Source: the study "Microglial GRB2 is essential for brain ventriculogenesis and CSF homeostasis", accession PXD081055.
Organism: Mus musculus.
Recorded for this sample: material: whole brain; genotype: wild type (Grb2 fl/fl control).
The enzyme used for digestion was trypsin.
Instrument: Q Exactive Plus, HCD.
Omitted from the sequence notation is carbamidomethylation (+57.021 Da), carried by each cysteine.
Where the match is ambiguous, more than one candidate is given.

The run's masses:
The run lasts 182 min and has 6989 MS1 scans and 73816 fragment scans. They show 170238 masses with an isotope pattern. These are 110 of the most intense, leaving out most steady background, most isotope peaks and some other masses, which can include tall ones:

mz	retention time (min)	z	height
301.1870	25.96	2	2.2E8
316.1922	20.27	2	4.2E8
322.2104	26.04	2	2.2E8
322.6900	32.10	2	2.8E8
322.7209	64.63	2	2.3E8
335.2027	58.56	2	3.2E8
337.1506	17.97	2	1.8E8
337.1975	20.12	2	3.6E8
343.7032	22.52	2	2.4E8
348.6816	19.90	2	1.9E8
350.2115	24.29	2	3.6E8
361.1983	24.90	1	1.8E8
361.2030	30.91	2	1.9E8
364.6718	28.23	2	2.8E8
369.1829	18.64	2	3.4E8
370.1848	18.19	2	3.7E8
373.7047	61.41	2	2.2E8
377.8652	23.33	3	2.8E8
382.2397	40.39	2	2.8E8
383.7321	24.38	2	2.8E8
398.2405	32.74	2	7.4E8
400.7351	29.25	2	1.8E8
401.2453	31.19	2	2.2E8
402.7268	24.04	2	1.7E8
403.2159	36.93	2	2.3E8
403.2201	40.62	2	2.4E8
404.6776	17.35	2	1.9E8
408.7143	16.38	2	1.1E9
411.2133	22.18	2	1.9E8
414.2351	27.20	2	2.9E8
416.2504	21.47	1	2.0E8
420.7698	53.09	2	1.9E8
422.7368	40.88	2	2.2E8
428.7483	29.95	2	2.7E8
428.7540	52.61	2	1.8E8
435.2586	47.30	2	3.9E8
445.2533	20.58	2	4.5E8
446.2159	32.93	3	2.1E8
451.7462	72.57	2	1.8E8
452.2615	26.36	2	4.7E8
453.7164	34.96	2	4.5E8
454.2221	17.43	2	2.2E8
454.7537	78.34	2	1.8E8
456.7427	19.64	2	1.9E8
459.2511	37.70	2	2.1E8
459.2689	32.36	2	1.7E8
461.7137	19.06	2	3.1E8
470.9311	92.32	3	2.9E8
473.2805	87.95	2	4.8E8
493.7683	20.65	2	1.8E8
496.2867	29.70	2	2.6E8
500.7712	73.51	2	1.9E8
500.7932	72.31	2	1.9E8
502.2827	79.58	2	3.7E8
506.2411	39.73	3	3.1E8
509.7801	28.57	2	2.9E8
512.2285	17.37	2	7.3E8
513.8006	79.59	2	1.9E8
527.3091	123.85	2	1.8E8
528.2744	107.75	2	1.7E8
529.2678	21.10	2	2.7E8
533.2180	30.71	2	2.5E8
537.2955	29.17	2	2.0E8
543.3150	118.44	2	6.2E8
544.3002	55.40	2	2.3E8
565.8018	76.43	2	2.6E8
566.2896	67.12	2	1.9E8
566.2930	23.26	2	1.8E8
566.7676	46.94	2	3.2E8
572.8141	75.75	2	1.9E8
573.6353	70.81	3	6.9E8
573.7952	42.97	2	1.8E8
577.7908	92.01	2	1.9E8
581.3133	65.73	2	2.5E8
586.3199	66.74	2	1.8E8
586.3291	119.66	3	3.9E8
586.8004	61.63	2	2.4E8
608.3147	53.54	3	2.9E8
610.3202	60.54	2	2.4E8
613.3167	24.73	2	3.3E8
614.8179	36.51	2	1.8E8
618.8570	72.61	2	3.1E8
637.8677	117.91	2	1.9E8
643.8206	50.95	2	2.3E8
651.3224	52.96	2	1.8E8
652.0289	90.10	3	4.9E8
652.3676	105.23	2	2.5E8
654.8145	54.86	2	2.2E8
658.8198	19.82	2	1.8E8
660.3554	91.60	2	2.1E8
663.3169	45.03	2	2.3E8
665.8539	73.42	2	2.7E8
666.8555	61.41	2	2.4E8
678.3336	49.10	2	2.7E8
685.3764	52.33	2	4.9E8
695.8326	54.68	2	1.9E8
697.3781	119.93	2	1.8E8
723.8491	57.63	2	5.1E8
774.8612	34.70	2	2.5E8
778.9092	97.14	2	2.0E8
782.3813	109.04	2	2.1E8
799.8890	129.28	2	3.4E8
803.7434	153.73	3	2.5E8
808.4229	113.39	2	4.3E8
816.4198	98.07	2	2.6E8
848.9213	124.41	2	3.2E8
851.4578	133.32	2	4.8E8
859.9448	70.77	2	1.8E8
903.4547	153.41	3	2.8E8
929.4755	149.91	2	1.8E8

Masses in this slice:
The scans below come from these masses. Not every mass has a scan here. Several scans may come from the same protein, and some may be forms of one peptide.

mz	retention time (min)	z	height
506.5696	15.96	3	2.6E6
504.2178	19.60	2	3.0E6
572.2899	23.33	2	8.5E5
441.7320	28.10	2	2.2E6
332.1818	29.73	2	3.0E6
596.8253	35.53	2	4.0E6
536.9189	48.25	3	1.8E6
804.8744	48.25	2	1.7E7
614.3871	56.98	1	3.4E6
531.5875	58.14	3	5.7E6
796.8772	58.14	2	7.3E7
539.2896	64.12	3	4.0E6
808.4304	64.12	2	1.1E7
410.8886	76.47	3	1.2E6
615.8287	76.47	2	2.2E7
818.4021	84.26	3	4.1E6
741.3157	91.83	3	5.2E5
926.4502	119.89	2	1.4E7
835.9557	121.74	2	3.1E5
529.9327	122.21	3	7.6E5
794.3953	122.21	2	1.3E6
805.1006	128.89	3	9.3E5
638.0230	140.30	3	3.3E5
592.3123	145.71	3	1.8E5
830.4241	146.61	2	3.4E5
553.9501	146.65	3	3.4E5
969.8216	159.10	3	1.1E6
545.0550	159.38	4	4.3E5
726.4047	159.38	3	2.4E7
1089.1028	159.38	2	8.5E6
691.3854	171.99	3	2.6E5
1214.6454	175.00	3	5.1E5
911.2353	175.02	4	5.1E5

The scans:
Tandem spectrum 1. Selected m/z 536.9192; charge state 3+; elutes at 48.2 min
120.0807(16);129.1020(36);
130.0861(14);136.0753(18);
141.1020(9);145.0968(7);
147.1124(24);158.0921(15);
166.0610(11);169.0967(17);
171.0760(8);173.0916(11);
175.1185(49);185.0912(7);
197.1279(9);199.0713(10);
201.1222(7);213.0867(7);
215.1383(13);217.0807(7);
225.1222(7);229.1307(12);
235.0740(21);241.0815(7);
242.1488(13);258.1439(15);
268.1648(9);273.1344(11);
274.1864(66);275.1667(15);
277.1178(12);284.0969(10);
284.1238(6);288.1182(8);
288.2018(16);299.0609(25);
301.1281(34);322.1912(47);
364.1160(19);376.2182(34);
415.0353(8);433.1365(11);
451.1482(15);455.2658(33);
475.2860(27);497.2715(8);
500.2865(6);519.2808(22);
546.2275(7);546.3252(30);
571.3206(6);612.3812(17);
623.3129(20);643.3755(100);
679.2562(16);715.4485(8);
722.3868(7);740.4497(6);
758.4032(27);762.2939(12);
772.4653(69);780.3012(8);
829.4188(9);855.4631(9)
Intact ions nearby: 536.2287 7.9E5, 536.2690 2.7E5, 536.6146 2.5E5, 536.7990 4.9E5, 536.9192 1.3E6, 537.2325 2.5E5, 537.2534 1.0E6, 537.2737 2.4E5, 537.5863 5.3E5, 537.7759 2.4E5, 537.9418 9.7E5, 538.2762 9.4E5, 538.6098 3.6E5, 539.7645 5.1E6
First choice: M(ox)SESLDTADPAVTGAK
Chance of being right: 99%
Source protein: Ras-related protein Rab-3A (Rab3a, P63011)
Peak identities: {"y1-H2O": 129.10, "y1-NH3": 130.09, "internal PA-CO": 141.10, "internal TA-CO": 145.10, "y1": 147.11, "internal PA": 169.10, "b2-CH4SO": 171.08, "internal TA": 173.09, "internal DP-CO": 185.09, "internal SE-H2O": 199.07, "y2-NH3": 201.12, "internal DP": 213.09, "internal SE": 217.08, "b2": 235.07, "y3-NH3": 258.14, "internal PAV": 268.16, "internal ADP": 284.12, "internal DTA": 288.12, "y7(2+)": 322.19, "b3": 364.12, "y4": 376.22, "b4-H2O": 433.14, "b4": 451.15, "y5": 475.29, "internal PAVTGA": 497.27, "y6": 546.33, "y13(2+)": 623.31, "y7": 643.38, "b6": 679.26, "y8": 758.40, "b7-H2O": 762.29, "b7": 780.30}

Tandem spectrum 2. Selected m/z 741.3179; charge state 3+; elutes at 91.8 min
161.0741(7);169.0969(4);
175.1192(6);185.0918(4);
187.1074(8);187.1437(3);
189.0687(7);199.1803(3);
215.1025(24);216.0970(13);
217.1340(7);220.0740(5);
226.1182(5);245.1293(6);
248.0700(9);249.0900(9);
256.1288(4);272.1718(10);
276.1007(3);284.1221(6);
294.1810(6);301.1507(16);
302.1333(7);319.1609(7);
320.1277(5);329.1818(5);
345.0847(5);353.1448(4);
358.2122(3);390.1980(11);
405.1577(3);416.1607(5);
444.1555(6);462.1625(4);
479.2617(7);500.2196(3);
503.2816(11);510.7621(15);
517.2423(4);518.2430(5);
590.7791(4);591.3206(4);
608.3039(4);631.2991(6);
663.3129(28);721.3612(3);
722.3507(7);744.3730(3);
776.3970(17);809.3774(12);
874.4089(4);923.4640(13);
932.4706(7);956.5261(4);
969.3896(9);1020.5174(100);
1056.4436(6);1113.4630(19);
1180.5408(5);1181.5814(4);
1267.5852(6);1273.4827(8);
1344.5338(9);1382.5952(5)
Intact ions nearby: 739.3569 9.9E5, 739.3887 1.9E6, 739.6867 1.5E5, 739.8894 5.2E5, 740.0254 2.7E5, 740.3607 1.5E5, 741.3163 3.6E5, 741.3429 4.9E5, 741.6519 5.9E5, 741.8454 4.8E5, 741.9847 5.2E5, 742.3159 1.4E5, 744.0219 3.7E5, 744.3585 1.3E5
First choice: GMSQLITM(ox)ACGSCSNENAFK
Chance of being right: 99%
Source protein: 4-aminobutyrate aminotransferase, mitochondrial (Abat, P61922)
Peak identities: {"a2": 161.07, "b2": 189.07, "b3": 276.10, "y2": 294.18, "y4": 479.26, "b5-NH3": 500.22, "b5": 517.24, "y5": 608.30, "y6": 722.35, "y7": 809.38, "y9": 1056.44, "y10": 1113.46, "y11": 1273.48, "y12": 1344.53}
Another precursor seems to contribute: VDSCPFICLGGEK (2+, m/z 741.34): b2 215.10, b3 302.13, y4 390.20, b4 462.16, y5 503.28, y6 663.31, y7 776.40, y8 923.46, y9 1020.52, y10 1180.54, y11 1267.59

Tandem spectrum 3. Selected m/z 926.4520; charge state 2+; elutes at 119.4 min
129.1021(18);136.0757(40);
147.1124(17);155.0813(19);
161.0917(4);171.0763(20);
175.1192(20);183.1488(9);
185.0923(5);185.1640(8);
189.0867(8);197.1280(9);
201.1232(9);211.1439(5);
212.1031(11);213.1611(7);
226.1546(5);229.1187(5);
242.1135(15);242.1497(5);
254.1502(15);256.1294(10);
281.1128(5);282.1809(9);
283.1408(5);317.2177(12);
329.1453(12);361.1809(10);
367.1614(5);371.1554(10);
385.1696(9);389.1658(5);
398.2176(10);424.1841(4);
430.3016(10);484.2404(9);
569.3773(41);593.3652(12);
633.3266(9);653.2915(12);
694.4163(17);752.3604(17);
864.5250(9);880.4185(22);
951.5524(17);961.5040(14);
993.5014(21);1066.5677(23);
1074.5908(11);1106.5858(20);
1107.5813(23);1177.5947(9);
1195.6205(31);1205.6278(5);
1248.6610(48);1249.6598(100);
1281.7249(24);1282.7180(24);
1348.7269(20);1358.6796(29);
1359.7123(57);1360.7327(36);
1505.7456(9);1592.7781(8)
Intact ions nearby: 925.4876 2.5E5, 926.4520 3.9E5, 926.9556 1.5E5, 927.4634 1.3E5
First choice: TSASFYEDSGITYLGIK
Chance of being right: 99%
Source protein: Dual specificity protein phosphatase 3 (Dusp3, Q9D7X3)
Peak identities: {"y1-H2O": 129.10, "immonium Y": 136.08, "y1": 147.11, "a2": 161.09, "b2-H2O": 171.08, "b2": 189.09, "b3-H2O": 242.11, "y3": 317.22, "b4-H2O": 329.15, "y4": 430.30, "y5": 593.37, "y6": 694.42, "y8": 864.53, "y9": 951.55, "y10": 1066.57, "y11-H2O": 1177.59, "y11": 1195.62, "y12": 1358.68, "y13": 1505.75, "y14": 1592.78}

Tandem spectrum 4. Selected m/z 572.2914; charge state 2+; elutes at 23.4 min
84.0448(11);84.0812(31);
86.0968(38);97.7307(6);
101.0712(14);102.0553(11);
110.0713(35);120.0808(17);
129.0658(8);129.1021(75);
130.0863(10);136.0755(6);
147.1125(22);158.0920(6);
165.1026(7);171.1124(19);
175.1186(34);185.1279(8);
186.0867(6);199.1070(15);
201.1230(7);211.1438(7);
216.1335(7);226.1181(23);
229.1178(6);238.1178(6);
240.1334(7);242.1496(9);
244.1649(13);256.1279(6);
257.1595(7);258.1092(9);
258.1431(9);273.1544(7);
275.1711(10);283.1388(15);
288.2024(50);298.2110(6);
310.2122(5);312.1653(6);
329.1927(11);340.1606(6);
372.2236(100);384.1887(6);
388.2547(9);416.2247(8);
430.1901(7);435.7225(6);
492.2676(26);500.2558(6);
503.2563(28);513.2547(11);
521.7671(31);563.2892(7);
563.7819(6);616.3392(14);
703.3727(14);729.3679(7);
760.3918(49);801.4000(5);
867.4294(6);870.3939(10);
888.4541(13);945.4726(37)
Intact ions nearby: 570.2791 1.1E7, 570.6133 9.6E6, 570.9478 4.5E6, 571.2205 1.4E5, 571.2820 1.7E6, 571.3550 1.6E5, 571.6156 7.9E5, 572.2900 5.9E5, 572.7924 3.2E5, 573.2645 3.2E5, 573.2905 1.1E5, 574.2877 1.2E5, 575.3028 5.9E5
First choice: TPGQGSISSPGR
Chance of being right: 99%
Source protein: Proline rich 36 (Prr36, E9PV26)
Peak identities: {"immonium Q-NH3": 84.04, "immonium L/I": 86.10, "immonium Q": 101.07, "y1-NH3": 158.09, "a2": 171.11, "y1": 175.12, "b2": 199.11, "b3-H2O": 238.12, "internal GSI-H2O": 240.13, "b3": 256.13, "internal GSI": 258.14, "internal PGQ": 283.14, "y3-NH3": 312.17, "y3": 329.19, "internal PGQG": 340.16, "b4": 384.19, "y4": 416.22, "y9-H2O(2+)": 435.72, "y5": 503.26, "y11-NH3(2+)": 513.25, "y11(2+)": 521.77, "p-H2O(2+)": 563.29, "p-NH3(2+)": 563.78, "y6": 616.34, "y7": 703.37, "y8": 760.39, "y9": 888.45, "y10": 945.47}

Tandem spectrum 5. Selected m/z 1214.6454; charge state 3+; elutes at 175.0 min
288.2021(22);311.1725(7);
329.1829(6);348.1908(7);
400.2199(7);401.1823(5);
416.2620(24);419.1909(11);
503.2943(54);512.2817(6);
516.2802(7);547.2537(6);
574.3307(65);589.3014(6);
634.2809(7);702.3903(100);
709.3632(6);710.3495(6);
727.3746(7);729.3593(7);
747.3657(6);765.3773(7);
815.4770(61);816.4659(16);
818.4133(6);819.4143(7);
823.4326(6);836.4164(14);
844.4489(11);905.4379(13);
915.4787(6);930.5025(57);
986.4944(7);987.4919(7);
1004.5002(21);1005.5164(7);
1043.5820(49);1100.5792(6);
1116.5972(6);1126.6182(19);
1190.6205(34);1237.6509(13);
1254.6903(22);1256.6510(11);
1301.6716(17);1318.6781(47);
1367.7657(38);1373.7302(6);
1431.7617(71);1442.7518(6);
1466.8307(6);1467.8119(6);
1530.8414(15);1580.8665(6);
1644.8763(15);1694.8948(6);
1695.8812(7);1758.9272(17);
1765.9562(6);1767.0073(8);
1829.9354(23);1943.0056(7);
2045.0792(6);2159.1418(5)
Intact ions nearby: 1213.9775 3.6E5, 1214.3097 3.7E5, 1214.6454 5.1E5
First choice: AYTTQSLASVAYLINTLANNVLQM(ox)LDIQASQLR at M+2
Chance of being right: 95%
Source protein: Abl interactor 2 (Abi2, P62484)
Peak identities: {"y2": 288.20, "internal QSL-H2O": 311.17, "internal QSL": 329.18, "internal AYL": 348.19, "internal QSLA": 400.22, "y3": 416.26, "b4-H2O": 419.19, "y4": 503.29, "b5-H2O": 547.25, "y5": 574.33, "b6-H2O": 634.28, "y6": 702.39, "b7-H2O": 747.37, "b7": 765.38, "y7": 815.48, "b8": 836.42, "b9-H2O": 905.44, "y16(2+)": 915.48, "y8": 930.50, "b10-H2O": 1004.50, "y9": 1043.58, "y10-CH4SO": 1126.62, "y10": 1190.62, "y11": 1318.68, "y12-CH4SO": 1367.77, "y12": 1431.76, "y13-CH4SO": 1466.83, "y13": 1530.84, "y14-CH4SO": 1580.87, "y14": 1644.88, "y31-NH3(2+)": 1694.89, "y15": 1758.93, "y16-CH4SO": 1765.96}

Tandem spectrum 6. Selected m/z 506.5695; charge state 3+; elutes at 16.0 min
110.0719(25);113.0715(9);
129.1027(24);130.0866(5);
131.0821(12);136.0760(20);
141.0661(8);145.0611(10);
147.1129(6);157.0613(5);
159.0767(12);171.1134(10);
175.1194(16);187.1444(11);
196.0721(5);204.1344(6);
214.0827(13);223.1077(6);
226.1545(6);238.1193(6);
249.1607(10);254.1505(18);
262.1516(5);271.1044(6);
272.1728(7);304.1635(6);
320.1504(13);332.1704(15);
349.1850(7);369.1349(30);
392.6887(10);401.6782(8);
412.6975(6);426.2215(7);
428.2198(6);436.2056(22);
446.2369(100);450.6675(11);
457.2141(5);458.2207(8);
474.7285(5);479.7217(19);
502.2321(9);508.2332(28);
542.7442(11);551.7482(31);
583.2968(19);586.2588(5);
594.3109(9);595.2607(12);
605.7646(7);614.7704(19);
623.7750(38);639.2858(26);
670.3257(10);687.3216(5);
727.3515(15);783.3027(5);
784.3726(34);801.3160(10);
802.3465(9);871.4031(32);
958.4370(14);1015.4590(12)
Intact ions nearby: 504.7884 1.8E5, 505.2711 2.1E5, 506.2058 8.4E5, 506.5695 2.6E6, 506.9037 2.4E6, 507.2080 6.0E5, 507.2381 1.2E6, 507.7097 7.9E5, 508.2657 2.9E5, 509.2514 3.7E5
First choice: GTLGSSGSSGGSHPSSR
Chance of being right: 99%
Source protein: a variant or close relative of Abl interactor 2 (Abi2, P62484)
Peak identities: {"immonium H": 110.07, "a2": 131.08, "b2-H2O": 141.07, "internal GS": 145.06, "b2": 159.08, "internal LG": 171.11, "y1": 175.12, "b3-H2O": 254.15, "y2": 262.15, "y3": 349.19, "y8(2+)": 392.69, "y9(2+)": 436.21, "y4": 446.24, "y10(2+)": 479.72, "y11(2+)": 508.23, "y12-H2O(2+)": 542.74, "y12(2+)": 551.75, "y5": 583.30, "y13-H2O(2+)": 586.26, "y13(2+)": 595.26, "y14-H2O(2+)": 614.77, "y14(2+)": 623.78, "y6": 670.33, "y7": 727.35, "y8": 784.37, "y9": 871.40, "y10": 958.44, "y11": 1015.46}

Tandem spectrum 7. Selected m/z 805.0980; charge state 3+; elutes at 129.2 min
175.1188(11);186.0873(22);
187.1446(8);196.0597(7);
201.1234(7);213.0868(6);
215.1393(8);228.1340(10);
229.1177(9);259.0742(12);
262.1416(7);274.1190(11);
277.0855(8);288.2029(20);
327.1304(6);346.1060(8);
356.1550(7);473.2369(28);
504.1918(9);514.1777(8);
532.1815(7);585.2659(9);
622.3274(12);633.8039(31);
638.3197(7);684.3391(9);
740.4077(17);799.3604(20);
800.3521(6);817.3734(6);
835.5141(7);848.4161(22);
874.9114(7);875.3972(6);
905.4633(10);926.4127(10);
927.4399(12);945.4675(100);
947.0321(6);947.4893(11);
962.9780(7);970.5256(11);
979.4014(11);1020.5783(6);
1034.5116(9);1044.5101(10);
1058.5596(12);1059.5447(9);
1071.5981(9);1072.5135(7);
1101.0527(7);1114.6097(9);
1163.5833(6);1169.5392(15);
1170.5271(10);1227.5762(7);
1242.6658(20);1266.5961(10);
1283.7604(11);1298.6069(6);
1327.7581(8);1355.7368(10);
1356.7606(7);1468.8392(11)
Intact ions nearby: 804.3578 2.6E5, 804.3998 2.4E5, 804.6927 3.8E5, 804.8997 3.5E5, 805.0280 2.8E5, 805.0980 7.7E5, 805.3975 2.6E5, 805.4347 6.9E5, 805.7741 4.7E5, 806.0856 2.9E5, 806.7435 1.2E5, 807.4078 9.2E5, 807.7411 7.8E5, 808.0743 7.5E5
First choice: NASTFINRPALGILPPENFVDK
Chance of being right: 90%
Source protein: 4-aminobutyrate aminotransferase, mitochondrial (Abat, P61922)
Peak identities: {"b2": 186.09, "y2": 262.14, "b4-H2O": 356.16, "y8(2+)": 473.24, "internal PPENF": 585.27, "y5": 622.33, "internal PPENFV": 684.34, "y7": 848.42, "y8-H2O": 927.44, "y8": 945.47, "y17(2+)": 947.03, "y18(2+)": 1020.58, "y9": 1058.56, "y20(2+)": 1114.61, "b12": 1242.67, "a13": 1327.76, "b13": 1355.74, "b14": 1468.84}

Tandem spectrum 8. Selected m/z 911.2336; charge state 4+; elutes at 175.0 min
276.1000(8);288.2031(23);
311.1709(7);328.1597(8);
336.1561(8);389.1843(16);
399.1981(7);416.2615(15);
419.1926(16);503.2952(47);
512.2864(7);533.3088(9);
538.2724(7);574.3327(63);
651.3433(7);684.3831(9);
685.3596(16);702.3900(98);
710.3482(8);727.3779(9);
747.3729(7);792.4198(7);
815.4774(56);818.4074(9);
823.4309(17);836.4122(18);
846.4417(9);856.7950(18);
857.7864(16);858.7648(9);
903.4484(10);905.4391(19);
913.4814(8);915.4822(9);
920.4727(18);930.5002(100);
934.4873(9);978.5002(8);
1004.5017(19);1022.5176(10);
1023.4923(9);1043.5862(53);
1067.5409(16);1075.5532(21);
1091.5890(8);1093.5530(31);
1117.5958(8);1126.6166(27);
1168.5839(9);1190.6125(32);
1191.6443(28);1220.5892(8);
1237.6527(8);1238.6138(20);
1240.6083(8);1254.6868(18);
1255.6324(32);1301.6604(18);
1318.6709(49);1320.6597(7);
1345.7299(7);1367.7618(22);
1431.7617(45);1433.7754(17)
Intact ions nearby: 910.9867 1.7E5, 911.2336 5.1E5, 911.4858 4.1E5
First choice: AYTTQSLASVAYLINTLANNVLQM(ox)LDIQASQLR at M+2
Chance of being right: 95%
Source protein: Abl interactor 2 (Abi2, P62484)
Peak identities: {"internal QM(ox)": 276.10, "y2": 288.20, "internal NNV": 328.16, "b3": 336.16, "internal LQM(ox)": 389.18, "internal ANNV": 399.20, "y3": 416.26, "b4-H2O": 419.19, "y4": 503.30, "y5": 574.33, "y6-H2O": 684.38, "y6-NH3": 685.36, "y6": 702.39, "b7-H2O": 747.37, "y7": 815.48, "b8-H2O": 818.41, "b8": 836.41, "b9-H2O": 905.44, "y8-NH3": 913.48, "y16(2+)": 915.48, "y8": 930.50, "b10-H2O": 1004.50, "b10": 1022.52, "y9": 1043.59, "b11": 1093.55, "y10-CH4SO": 1126.62, "y10": 1190.61, "b12-H2O": 1238.61, "y11-CH4SO": 1254.69, "y11-NH3": 1301.66, "y11": 1318.67, "y12-CH4SO": 1367.76, "y12": 1431.76}

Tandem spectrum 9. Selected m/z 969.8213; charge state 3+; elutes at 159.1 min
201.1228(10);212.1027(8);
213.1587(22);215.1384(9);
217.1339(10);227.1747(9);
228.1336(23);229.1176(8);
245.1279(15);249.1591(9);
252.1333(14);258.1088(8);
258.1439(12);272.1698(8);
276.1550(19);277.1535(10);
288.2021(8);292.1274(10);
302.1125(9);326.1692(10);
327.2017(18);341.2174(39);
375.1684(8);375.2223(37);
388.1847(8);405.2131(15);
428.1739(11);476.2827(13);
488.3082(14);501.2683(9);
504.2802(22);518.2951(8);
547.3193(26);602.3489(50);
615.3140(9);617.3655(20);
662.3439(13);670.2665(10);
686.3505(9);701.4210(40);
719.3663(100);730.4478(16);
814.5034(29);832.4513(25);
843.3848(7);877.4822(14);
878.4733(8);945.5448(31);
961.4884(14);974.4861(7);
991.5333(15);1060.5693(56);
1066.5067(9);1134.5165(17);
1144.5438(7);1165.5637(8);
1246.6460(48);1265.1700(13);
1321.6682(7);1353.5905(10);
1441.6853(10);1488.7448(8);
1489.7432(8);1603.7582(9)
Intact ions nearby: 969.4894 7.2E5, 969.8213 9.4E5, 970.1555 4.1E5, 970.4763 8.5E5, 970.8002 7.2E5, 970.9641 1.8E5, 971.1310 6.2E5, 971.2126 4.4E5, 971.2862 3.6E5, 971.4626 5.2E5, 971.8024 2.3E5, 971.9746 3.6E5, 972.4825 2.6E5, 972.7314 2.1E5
First choice: LVQYLLM(ox)NPTNDGGQWDMLVNIVEK at M+1
Chance of being right: 98%
Source protein: Bleomycin hydrolase (Blmh, Q8R016)
Peak identities: {"internal VE-CO": 201.12, "internal NP": 212.10, "b2": 213.16, "internal LL": 227.17, "internal VQ": 228.13, "internal VE": 229.12, "internal YL-CO": 249.16, "y2-H2O": 258.14, "y2": 276.16, "internal YL": 277.15, "internal QY": 292.13, "internal WD": 302.11, "internal LVN": 327.20, "b3": 341.22, "internal LM(ox)N": 375.17, "y3": 375.22, "internal QYL": 405.21, "internal PTND": 428.17, "a4": 476.28, "y4": 488.31, "b4": 504.28, "internal QYLL": 518.30, "y5": 602.35, "y10-NH3(2+)": 615.31, "b5": 617.37, "y6": 701.42, "b6": 730.45, "y7": 814.50, "b7": 877.48, "y8": 945.54, "b8": 991.53, "y9": 1060.57, "y10": 1246.65, "y13": 1488.74, "y13+i": 1489.74, "y14": 1603.76}

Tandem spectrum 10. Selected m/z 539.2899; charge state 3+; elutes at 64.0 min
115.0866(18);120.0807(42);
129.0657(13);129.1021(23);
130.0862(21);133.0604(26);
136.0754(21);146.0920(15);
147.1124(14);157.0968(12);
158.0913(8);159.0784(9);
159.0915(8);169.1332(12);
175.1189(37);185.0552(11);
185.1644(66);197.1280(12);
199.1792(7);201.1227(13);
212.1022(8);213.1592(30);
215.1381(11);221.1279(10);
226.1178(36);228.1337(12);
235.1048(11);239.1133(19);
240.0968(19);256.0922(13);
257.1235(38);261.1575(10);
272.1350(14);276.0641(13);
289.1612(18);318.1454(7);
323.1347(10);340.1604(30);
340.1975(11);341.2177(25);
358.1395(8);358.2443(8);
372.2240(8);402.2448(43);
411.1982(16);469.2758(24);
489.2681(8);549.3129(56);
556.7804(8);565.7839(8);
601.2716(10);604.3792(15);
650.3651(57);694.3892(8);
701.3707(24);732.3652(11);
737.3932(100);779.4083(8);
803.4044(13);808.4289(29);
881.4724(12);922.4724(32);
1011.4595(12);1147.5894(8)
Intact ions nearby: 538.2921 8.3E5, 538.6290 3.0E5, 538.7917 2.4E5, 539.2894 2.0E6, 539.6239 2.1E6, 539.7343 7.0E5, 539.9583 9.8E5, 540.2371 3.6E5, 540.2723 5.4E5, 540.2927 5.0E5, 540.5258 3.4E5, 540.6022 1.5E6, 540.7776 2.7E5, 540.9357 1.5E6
First choice: LVQQPQNASTFINR
Chance of being right: 99%
Source protein: 4-aminobutyrate aminotransferase, mitochondrial (Abat, P61922)
Peak identities: {"immonium F": 120.08, "y1-NH3": 158.09, "y1": 175.12, "a2": 185.16, "b2": 213.16, "internal QP": 226.12, "internal VQ": 228.13, "internal QQ": 257.12, "internal FI": 261.16, "y2-NH3": 272.14, "y2": 289.16, "internal PQN": 340.16, "b3": 341.22, "y3": 402.24, "internal PQNA": 411.20, "b4": 469.28, "y4": 549.31, "y10-NH3(2+)": 565.78, "y5": 650.37, "b6": 694.39, "y6": 737.39, "b7": 808.43, "y8": 922.47, "y10": 1147.59}

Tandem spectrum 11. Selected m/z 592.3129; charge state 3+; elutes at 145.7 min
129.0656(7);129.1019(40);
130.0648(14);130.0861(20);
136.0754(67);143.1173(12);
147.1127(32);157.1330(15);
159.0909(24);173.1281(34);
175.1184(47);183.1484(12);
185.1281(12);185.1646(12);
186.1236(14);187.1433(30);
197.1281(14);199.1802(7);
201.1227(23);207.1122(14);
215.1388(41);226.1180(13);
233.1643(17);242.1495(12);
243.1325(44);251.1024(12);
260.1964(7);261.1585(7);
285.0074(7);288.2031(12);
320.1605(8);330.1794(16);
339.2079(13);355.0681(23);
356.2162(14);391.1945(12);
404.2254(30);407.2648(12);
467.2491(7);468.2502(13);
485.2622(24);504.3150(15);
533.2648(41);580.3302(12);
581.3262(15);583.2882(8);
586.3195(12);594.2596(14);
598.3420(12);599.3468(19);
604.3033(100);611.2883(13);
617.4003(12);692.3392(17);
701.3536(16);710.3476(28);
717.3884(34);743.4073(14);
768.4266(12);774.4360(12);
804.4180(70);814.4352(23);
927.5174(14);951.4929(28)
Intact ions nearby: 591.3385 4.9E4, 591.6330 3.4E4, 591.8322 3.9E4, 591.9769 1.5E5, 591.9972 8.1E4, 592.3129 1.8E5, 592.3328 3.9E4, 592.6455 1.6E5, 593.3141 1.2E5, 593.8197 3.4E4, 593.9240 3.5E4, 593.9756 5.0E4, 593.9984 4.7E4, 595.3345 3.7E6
First choice: QYVYGVLFSLAETQR at M+1
Chance of being right: 99%
Source protein: Constitutive coactivator of PPAR-gamma-like protein 2 (Fam120c, Q8C3F2)
Peak identities: {"immonium Y": 136.08, "y1": 175.12, "internal VYG": 320.16, "b3": 391.19, "y3": 404.23, "y8-H2O(2+)": 467.25, "y4": 533.26, "a5": 583.29, "b5-NH3": 594.26, "y5": 604.30, "b5": 611.29, "b6-H2O": 692.34, "b6": 710.35, "y6": 717.39, "y7": 804.42, "y14-H2O(2+)": 814.44, "y8": 951.49}

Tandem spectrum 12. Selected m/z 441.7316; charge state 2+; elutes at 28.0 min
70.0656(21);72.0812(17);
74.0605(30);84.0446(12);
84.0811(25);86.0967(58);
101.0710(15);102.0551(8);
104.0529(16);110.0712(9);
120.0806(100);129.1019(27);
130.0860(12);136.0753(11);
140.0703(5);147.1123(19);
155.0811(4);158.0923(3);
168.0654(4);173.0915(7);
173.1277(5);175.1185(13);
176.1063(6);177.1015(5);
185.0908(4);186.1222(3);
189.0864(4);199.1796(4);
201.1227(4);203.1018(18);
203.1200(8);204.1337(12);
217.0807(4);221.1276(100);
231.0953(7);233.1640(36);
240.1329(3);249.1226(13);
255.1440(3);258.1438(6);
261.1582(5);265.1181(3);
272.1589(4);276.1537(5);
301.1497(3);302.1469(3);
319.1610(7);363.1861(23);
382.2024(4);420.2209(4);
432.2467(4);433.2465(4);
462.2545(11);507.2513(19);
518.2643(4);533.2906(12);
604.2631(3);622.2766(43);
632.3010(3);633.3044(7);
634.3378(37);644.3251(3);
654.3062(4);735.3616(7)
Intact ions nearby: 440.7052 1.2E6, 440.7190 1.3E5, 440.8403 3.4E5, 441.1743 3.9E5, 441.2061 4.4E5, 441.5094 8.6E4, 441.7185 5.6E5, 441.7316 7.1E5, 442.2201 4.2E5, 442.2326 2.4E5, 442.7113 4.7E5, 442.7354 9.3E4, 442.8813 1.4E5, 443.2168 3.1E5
First choice: TFTAVSEK
Chance of being right: 99%
Source protein: Bleomycin hydrolase (Blmh, Q8R016)
Peak identities: {"immonium V": 72.08, "a1": 74.06, "immonium E-H2O": 84.04, "immonium K-NH3": 84.08, "immonium E": 102.06, "immonium F": 120.08, "y1-H2O": 129.10, "y1-NH3": 130.09, "y1": 147.11, "internal TA-H2O": 155.08, "internal TA": 173.09, "internal SE-CO": 189.09, "internal SE": 217.08, "a2": 221.13, "b2": 249.12, "y2-H2O": 258.14, "internal TAV": 272.16, "y2": 276.15, "y3": 363.19, "y7-H2O(2+)": 382.20, "y4": 462.25, "y5": 533.29, "y6": 634.34}

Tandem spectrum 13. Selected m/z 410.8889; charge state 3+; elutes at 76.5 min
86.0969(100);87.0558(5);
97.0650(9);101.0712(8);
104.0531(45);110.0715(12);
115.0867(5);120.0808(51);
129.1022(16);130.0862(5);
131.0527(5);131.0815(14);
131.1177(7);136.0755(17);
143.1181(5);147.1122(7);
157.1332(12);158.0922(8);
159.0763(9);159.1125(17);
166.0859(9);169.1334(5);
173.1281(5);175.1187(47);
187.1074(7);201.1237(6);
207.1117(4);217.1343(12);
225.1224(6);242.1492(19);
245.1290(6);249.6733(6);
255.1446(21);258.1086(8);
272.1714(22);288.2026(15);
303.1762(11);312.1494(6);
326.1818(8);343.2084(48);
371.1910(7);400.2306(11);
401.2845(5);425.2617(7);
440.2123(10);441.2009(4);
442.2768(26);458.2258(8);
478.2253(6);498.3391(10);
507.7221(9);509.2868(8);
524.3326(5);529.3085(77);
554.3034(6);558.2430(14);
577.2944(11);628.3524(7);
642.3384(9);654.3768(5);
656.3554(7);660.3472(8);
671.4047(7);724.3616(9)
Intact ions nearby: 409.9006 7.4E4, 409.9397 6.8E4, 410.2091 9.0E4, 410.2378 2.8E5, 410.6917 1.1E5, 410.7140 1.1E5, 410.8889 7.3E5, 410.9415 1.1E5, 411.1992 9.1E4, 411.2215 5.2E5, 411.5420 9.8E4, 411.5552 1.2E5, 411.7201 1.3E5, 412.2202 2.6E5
First choice: LQESLMSVAPR
Chance of being right: 99%
Source protein: 4-aminobutyrate aminotransferase, mitochondrial (Abat, P61922)
Peak identities: {"immonium L/I": 86.10, "immonium Q": 101.07, "immonium M": 104.05, "y1-NH3": 158.09, "internal SV-CO": 159.11, "internal SL-CO": 173.13, "y1": 175.12, "internal SV": 187.11, "internal SL": 201.12, "b2-NH3": 225.12, "b2": 242.15, "y2-NH3": 255.14, "internal QE": 258.11, "y2": 272.17, "y3-NH3": 326.18, "y3": 343.21, "b3": 371.19, "b4-H2O": 440.21, "b4-NH3": 441.20, "y4": 442.28, "b4": 458.23, "y5": 529.31, "y6-H2O": 642.34, "y6": 660.35}

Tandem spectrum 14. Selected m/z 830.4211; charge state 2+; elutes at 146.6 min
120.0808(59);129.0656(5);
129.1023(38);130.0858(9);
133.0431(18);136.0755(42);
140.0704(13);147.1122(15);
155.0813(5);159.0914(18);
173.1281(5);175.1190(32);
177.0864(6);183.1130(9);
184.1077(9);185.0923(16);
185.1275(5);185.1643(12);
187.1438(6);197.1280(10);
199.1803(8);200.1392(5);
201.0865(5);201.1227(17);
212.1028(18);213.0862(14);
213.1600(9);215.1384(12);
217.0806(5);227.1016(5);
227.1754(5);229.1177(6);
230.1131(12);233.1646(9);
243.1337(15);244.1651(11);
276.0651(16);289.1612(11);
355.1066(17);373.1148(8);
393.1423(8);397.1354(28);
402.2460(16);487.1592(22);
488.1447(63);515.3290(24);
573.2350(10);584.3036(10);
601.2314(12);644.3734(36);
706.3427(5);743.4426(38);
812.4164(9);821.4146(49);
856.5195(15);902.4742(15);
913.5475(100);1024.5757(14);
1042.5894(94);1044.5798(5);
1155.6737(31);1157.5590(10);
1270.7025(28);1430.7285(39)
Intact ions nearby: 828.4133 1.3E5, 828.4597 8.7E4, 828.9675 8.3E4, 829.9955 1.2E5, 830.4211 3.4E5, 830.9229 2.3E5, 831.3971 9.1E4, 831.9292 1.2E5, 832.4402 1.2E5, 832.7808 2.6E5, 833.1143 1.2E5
First choice: QTCDIEGLVELLNR
Chance of being right: 99%
Source protein: Regulator of G-protein signaling 14 (Rgs14, P97492)
Peak identities: {"immonium C(cam)": 133.04, "y1": 175.12, "internal LV-CO": 185.16, "internal LL-CO": 199.18, "internal DI-CO": 201.12, "b2-H2O": 212.10, "b2-NH3": 213.09, "internal LV": 213.16, "internal IE-CO": 215.14, "internal LL": 227.18, "internal DI": 229.12, "b2": 230.11, "internal IE": 243.13, "internal CD": 276.07, "y2": 289.16, "b3-NH3": 373.11, "y3": 402.25, "b4-H2O": 487.16, "b4-NH3": 488.14, "y4": 515.33, "b5-NH3": 601.23, "y5": 644.37, "y6": 743.44, "p-H2O(2+)": 821.41, "y7": 856.52, "y8": 913.55, "y9-H2O": 1024.58, "y9": 1042.59, "y10": 1155.67, "y11": 1270.70, "y12": 1430.73}

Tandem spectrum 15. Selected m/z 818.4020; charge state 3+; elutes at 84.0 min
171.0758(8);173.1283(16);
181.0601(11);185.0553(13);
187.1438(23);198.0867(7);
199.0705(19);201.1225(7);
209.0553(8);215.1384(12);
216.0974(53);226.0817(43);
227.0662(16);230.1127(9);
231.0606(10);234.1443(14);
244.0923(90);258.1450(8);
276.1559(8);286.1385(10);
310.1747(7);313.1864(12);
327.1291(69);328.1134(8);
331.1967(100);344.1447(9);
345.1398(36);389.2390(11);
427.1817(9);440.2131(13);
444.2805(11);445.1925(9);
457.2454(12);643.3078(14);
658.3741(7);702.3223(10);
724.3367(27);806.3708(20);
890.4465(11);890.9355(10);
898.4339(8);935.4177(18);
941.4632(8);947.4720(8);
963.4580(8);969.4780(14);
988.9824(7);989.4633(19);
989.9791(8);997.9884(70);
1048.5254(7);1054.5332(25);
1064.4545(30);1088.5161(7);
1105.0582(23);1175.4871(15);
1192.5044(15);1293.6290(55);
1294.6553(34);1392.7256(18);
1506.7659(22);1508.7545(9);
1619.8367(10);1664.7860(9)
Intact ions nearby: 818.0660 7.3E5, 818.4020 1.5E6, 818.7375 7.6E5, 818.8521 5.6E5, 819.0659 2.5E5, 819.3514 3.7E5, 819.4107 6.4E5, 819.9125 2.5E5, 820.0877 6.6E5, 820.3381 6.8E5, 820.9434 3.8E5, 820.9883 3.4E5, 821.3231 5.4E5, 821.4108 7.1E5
First choice: no reliable match

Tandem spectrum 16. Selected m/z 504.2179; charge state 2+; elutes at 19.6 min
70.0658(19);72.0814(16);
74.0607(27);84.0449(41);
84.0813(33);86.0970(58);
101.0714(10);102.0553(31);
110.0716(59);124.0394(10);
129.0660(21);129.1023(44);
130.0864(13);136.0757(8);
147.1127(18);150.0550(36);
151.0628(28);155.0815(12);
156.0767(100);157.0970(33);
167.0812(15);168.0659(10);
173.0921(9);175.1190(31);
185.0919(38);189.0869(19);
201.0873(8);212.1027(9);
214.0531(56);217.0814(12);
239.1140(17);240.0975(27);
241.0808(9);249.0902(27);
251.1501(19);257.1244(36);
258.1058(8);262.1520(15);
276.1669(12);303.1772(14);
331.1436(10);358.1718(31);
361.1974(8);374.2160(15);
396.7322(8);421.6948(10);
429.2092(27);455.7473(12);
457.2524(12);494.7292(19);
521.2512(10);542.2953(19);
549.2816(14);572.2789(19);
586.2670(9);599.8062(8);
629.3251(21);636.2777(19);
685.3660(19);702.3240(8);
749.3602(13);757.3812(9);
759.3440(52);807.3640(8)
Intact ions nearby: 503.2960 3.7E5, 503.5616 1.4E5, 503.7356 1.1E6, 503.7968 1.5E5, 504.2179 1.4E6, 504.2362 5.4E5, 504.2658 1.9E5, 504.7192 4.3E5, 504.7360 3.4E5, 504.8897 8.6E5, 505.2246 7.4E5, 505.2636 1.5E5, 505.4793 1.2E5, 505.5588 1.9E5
First choice: TM(ox)GCLATTH
Chance of being right: 99%
Source protein: 4-aminobutyrate aminotransferase, mitochondrial (Abat, P61922)
Peak identities: {"a1": 74.06, "immonium L/I": 86.10, "immonium H": 110.07, "y1": 156.08, "b2-CH4SO": 185.09, "y2-H2O": 239.11, "b2": 249.09, "y2": 257.12, "internal GCL": 331.14, "y3": 358.17, "y4": 429.21, "y5": 542.30, "b6-CH4SO": 586.27, "y6": 702.32, "y7": 759.34}

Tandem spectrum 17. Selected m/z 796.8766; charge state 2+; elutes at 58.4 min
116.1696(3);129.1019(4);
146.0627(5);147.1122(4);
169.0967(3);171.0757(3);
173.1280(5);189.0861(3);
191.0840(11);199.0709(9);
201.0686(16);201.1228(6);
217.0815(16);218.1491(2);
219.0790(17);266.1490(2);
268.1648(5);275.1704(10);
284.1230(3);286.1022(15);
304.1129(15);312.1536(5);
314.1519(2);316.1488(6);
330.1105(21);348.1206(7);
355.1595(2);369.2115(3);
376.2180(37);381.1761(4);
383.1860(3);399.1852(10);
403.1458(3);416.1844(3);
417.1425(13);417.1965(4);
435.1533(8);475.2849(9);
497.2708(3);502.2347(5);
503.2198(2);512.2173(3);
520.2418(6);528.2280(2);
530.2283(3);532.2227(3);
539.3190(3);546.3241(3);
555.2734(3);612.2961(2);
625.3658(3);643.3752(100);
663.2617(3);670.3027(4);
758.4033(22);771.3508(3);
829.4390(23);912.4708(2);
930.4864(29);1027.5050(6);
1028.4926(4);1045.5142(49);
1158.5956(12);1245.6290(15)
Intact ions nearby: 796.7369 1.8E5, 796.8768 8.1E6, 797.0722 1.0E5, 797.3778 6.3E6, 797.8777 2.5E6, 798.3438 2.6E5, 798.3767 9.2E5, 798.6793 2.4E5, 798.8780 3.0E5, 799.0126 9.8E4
Against scan 1, the neutral mass is about 16.00 Da lighter. Recurring here: scan 1's y1, y4, y5, y6, y7 and y8. Shifted by that mass: scan 1's b2 to 219.08, b3 to 348.12, b4 to 435.15, b6 to 663.26.
First choice: MSESLDTADPAVTGAK
Chance of being right: 99%
Source protein: Ras-related protein Rab-3A (Rab3a, P63011)
Peak identities: {"y1-H2O": 129.10, "y1": 147.11, "internal PA": 169.10, "internal SE-CO": 189.09, "a2": 191.08, "internal SE-H2O": 199.07, "b2-H2O": 201.07, "y2-NH3": 201.12, "internal SE": 217.08, "y2": 218.15, "b2": 219.08, "internal PAV": 268.16, "y3": 275.17, "internal ADP": 284.12, "internal SES-H2O": 286.10, "internal SES": 304.11, "internal SLD": 316.15, "b3-H2O": 330.11, "b3": 348.12, "internal ADPA": 355.16, "internal PAVT": 369.21, "y4": 376.22, "internal DTAD": 403.15, "b4-H2O": 417.14, "internal SESL": 417.20, "b4": 435.15, "y5": 475.28, "internal PAVTGA": 497.27, "b5-H2O": 530.23, "y6": 546.32, "y7-H2O": 625.37, "y7": 643.38, "b6": 663.26, "y8": 758.40, "y9": 829.44, "y10-H2O": 912.47, "y10": 930.49, "y11-H2O": 1027.51, "y11-NH3": 1028.49, "y11": 1045.51, "y12": 1158.60, "y13": 1245.63}

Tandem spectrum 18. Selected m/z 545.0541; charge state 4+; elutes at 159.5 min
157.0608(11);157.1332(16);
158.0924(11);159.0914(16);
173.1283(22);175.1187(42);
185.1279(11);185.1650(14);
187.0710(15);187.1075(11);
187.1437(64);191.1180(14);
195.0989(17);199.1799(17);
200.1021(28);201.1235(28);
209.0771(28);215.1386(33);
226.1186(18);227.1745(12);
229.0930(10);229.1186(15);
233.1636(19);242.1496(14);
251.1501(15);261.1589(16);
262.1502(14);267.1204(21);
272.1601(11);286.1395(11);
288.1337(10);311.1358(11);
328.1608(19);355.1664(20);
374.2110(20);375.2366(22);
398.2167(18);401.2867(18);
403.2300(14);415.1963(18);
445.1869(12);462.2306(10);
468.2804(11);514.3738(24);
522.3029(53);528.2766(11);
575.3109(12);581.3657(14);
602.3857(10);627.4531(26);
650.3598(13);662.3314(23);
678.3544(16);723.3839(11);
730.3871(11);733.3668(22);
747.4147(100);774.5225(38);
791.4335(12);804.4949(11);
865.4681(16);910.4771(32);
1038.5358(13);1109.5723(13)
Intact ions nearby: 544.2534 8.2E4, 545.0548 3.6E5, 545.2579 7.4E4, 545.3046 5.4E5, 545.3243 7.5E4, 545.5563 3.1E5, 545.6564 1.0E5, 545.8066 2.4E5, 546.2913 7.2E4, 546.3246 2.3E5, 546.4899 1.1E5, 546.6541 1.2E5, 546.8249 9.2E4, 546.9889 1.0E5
First choice: TLLTGLLDLQAQYPQFISR
Chance of being right: 99%
Source protein: 4-aminobutyrate aminotransferase, mitochondrial (Abat, P61922)
Peak identities: {"y1-NH3": 158.09, "y1": 175.12, "a2": 187.14, "b2": 215.14, "y2": 262.15, "internal LTG": 272.16, "internal QAQ": 328.16, "y6(2+)": 374.21, "y3": 375.24, "b5-H2O": 468.28, "y4": 522.30, "b6-H2O": 581.37, "y5": 650.36, "y6-NH3": 730.39, "y6": 747.41, "y7": 910.48, "y8": 1038.54, "y9": 1109.57}

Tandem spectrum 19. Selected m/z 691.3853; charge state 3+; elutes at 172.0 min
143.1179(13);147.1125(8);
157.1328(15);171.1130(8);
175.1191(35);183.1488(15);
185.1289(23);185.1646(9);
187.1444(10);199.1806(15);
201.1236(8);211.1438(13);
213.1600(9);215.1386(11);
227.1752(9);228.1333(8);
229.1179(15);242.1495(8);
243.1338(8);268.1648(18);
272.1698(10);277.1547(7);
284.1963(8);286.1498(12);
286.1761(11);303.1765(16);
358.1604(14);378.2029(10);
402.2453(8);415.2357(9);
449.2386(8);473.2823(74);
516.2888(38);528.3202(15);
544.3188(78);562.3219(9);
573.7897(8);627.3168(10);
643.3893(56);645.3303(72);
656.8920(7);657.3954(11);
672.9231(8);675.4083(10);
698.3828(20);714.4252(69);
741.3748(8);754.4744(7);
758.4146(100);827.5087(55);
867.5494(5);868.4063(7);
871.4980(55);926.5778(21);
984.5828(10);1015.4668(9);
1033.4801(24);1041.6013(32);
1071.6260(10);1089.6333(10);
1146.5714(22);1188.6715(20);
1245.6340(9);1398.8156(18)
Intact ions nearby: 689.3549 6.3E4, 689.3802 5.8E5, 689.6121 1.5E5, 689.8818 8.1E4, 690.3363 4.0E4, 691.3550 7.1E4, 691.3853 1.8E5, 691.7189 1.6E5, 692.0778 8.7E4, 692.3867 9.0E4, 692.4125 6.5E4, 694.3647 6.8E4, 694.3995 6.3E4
First choice: LDELQEFSAIVLAVAGLQR
Chance of being right: 99%
Source protein: Porphobilinogen deaminase (Hmbs, P22907)
Peak identities: {"internal AV-CO": 143.12, "internal AV": 171.11, "y1": 175.12, "internal IV-CO": 185.16, "a2": 201.12, "internal IV": 213.16, "internal EL-CO": 215.14, "internal VAG": 228.13, "b2": 229.12, "internal LQ": 242.15, "internal EL": 243.13, "internal AIV": 284.20, "y2-NH3": 286.15, "y2": 303.18, "b3": 358.16, "y4": 473.28, "y5": 544.32, "y6": 643.39, "y7": 714.43, "y8": 827.51, "y9": 926.58, "b9-H2O": 1015.47, "b9": 1033.48, "b10": 1146.57, "b11": 1245.63}
Another precursor seems to contribute: IATLYLPLFGLLIENVQR (3+, m/z 691.74): b2 185.13, b3 286.18, y3 402.25, y4 516.29, b5 562.32, y5 645.33, b6 675.41, y6 758.41, y7 871.50, y8 984.58, y9 1041.60, b10 1089.63, y10 1188.67, y12 1398.82

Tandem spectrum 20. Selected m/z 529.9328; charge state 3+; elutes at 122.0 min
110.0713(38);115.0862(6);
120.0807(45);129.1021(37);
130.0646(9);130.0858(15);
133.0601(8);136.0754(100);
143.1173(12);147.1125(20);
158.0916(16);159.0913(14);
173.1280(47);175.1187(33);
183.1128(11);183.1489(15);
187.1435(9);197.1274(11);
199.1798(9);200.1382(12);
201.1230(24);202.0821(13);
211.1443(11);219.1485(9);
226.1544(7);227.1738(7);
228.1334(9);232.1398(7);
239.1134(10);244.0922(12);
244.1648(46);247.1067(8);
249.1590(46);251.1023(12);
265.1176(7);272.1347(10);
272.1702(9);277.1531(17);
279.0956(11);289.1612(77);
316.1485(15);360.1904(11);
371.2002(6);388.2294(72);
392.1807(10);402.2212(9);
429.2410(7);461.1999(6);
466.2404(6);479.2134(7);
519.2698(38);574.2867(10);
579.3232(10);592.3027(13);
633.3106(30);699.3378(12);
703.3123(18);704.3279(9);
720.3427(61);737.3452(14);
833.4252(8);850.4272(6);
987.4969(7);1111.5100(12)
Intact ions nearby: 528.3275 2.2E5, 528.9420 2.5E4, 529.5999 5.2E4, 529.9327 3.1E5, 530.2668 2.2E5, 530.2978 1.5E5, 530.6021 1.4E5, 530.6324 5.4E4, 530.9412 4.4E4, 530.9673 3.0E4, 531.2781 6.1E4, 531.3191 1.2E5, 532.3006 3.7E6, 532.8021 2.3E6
First choice: LYTVDYLSNMVGGR
Chance of being right: 99%
Source protein: Bleomycin hydrolase (Blmh, Q8R016)
Peak identities: {"immonium Y": 136.08, "y1-NH3": 158.09, "internal TV-CO": 173.13, "y1": 175.12, "internal TV-H2O": 183.11, "internal TV": 201.12, "internal SN": 202.08, "y2": 232.14, "internal YT-H2O": 247.11, "a2": 249.16, "internal DY-CO": 251.10, "internal YT": 265.12, "y3-NH3": 272.13, "b2": 277.15, "internal DY": 279.10, "y3": 289.16, "internal TVD": 316.15, "b3-H2O": 360.19, "y4-NH3": 371.20, "y4": 388.23, "internal DYL": 392.18, "internal YTVD": 479.21, "y5": 519.27, "b5-H2O": 574.29, "b5": 592.30, "y6": 633.31, "y7-NH3": 703.31, "y7": 720.34, "b6-H2O": 737.35, "y8": 833.43, "b7-H2O": 850.43, "y10": 1111.51}

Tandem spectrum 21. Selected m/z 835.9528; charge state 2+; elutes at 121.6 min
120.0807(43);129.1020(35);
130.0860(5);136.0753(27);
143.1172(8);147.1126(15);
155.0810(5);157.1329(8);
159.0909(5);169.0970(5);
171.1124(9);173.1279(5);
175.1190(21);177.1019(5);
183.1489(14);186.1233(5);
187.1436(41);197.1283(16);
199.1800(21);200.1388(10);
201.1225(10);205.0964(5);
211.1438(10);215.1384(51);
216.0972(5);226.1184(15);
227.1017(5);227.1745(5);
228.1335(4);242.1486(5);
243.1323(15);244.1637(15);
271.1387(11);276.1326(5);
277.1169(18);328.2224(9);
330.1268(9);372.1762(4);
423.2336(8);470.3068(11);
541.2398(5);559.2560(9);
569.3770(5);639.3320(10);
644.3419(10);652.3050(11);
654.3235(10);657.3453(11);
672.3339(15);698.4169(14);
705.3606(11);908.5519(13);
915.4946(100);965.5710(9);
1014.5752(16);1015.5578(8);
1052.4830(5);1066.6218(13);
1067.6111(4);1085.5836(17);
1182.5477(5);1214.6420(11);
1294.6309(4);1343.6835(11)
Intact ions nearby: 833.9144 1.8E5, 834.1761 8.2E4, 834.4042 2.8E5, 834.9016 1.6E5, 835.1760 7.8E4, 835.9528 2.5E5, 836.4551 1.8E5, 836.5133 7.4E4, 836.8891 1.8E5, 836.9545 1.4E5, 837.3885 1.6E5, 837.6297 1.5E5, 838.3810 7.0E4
First choice: TLLEEAVPLSCTLPK
Chance of being right: 99%
Source protein: CAP-Gly domain-containing linker protein 3 (Clip3, B9EHT4)
Peak identities: {"y1-H2O": 129.10, "y1-NH3": 130.09, "internal AV-CO": 143.12, "y1": 147.11, "internal AV": 171.11, "internal LS-CO": 173.13, "internal PL-CO": 183.15, "a2": 187.14, "b2-H2O": 197.13, "internal LL-CO": 199.18, "internal LS": 201.12, "internal PL": 211.14, "b2": 215.14, "internal LL": 227.17, "internal LE": 243.13, "y2": 244.16, "b3": 328.22, "internal EEA": 330.13, "internal LEE": 372.18, "internal PLSCT": 559.26, "b6-H2O": 639.33, "b6": 657.35, "internal PLSCTL": 672.33, "y6": 705.36, "y8": 915.49, "y11": 1214.64, "y12": 1343.68}

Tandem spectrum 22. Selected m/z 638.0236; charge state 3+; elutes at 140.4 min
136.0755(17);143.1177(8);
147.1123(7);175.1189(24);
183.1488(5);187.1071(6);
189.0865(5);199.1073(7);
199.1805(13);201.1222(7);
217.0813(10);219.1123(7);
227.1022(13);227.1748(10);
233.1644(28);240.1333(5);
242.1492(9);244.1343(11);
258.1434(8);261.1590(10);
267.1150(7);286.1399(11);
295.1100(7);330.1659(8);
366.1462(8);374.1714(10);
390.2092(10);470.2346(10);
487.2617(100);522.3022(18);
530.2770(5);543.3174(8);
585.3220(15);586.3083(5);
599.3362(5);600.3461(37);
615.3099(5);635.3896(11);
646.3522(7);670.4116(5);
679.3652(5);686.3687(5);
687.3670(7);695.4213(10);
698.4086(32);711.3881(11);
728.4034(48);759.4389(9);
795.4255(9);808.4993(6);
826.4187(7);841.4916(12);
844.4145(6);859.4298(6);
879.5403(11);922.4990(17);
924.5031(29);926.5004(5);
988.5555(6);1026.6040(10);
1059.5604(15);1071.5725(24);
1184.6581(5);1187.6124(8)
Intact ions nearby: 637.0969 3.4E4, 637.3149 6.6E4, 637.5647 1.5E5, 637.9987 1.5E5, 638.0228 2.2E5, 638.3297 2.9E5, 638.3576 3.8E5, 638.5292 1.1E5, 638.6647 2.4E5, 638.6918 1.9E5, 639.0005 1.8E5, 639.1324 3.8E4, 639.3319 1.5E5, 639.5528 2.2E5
First choice: KEDLVLPEFLQLPSQR
Chance of being right: 99%
Source protein: Regulator of G-protein signaling 14 (Rgs14, P97492)
Peak identities: {"y1": 175.12, "internal PE-CO": 199.11, "internal PE": 227.10, "internal FL-CO": 233.16, "b2-H2O": 240.13, "internal LQ": 242.15, "y4(2+)": 244.13, "b2": 258.14, "internal FL": 261.16, "internal PEF": 374.17, "y3": 390.21, "y4-NH3": 470.23, "y4": 487.26, "b5": 585.32, "y5": 600.35, "internal PEFLQ": 615.31, "a6": 670.41, "b6": 698.41, "y6": 728.40, "y7": 841.49, "b8": 924.50, "y8": 988.56, "b9": 1071.57, "b10": 1184.66}

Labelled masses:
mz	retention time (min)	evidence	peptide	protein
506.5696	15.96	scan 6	GTLGSSGSSGGSHPSSR	a variant or close relative of Abi2
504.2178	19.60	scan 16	TM(ox)GCLATTH	Abat
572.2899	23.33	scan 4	TPGQGSISSPGR	Prr36
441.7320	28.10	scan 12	TFTAVSEK	Blmh
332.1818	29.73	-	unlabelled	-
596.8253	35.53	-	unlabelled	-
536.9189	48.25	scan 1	M(ox)SESLDTADPAVTGAK	Rab3a
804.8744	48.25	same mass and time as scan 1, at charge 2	M(ox)SESLDTADPAVTGAK	Rab3a
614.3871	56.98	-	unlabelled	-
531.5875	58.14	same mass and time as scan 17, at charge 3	MSESLDTADPAVTGAK	Rab3a
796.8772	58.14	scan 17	MSESLDTADPAVTGAK	Rab3a
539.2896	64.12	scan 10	LVQQPQNASTFINR	Abat
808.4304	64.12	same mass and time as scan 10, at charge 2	LVQQPQNASTFINR	Abat
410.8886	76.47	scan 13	LQESLMSVAPR	Abat
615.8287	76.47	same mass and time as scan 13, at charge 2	LQESLMSVAPR	Abat
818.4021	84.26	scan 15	unlabelled	-
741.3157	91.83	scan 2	GMSQLITM(ox)ACGSCSNENAFK	Abat
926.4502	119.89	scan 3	TSASFYEDSGITYLGIK	Dusp3
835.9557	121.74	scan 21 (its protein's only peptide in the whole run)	TLLEEAVPLSCTLPK	Clip3 (rests on one peptide)
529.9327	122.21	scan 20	LYTVDYLSNMVGGR	Blmh
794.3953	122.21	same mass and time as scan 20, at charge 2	LYTVDYLSNMVGGR	Blmh
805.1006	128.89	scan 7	NASTFINRPALGILPPENFVDK	Abat
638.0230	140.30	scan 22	KEDLVLPEFLQLPSQR	Rgs14
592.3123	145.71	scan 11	QYVYGVLFSLAETQR at M+1	Fam120c
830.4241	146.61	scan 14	QTCDIEGLVELLNR	Rgs14
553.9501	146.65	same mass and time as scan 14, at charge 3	QTCDIEGLVELLNR	Rgs14
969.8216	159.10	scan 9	LVQYLLM(ox)NPTNDGGQWDMLVNIVEK at M+1	Blmh
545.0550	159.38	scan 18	TLLTGLLDLQAQYPQFISR	Abat
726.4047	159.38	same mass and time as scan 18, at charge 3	TLLTGLLDLQAQYPQFISR	Abat
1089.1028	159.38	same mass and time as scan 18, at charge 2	TLLTGLLDLQAQYPQFISR	Abat
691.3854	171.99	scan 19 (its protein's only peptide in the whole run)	LDELQEFSAIVLAVAGLQR	Hmbs (rests on one peptide)
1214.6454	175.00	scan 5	AYTTQSLASVAYLINTLANNVLQM(ox)LDIQASQLR at M+2	Abi2
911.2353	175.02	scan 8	AYTTQSLASVAYLINTLANNVLQM(ox)LDIQASQLR at M+2	Abi2

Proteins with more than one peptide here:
- Scans 2, 7, 10, 13, 16 and 18: 6 peptides of 4-aminobutyrate aminotransferase, mitochondrial (Abat, P61922). These scans cover residues 115-173, 221-229 and 414-432 of its 500 residues.
- Scans 5, 6 and 8: 2 peptides of Abl interactor 2 (Abi2, P62484) or of its close relatives.
- Scans 9, 12 and 20: 3 peptides of Bleomycin hydrolase (Blmh, Q8R016). These scans cover residues 132-156, 283-296 and 375-382 of its 455 residues.
- Scans 14 and 22: 2 peptides of Regulator of G-protein signaling 14 (Rgs14, P97492). These scans cover residues 496-509 and 524-539 of its 547 residues.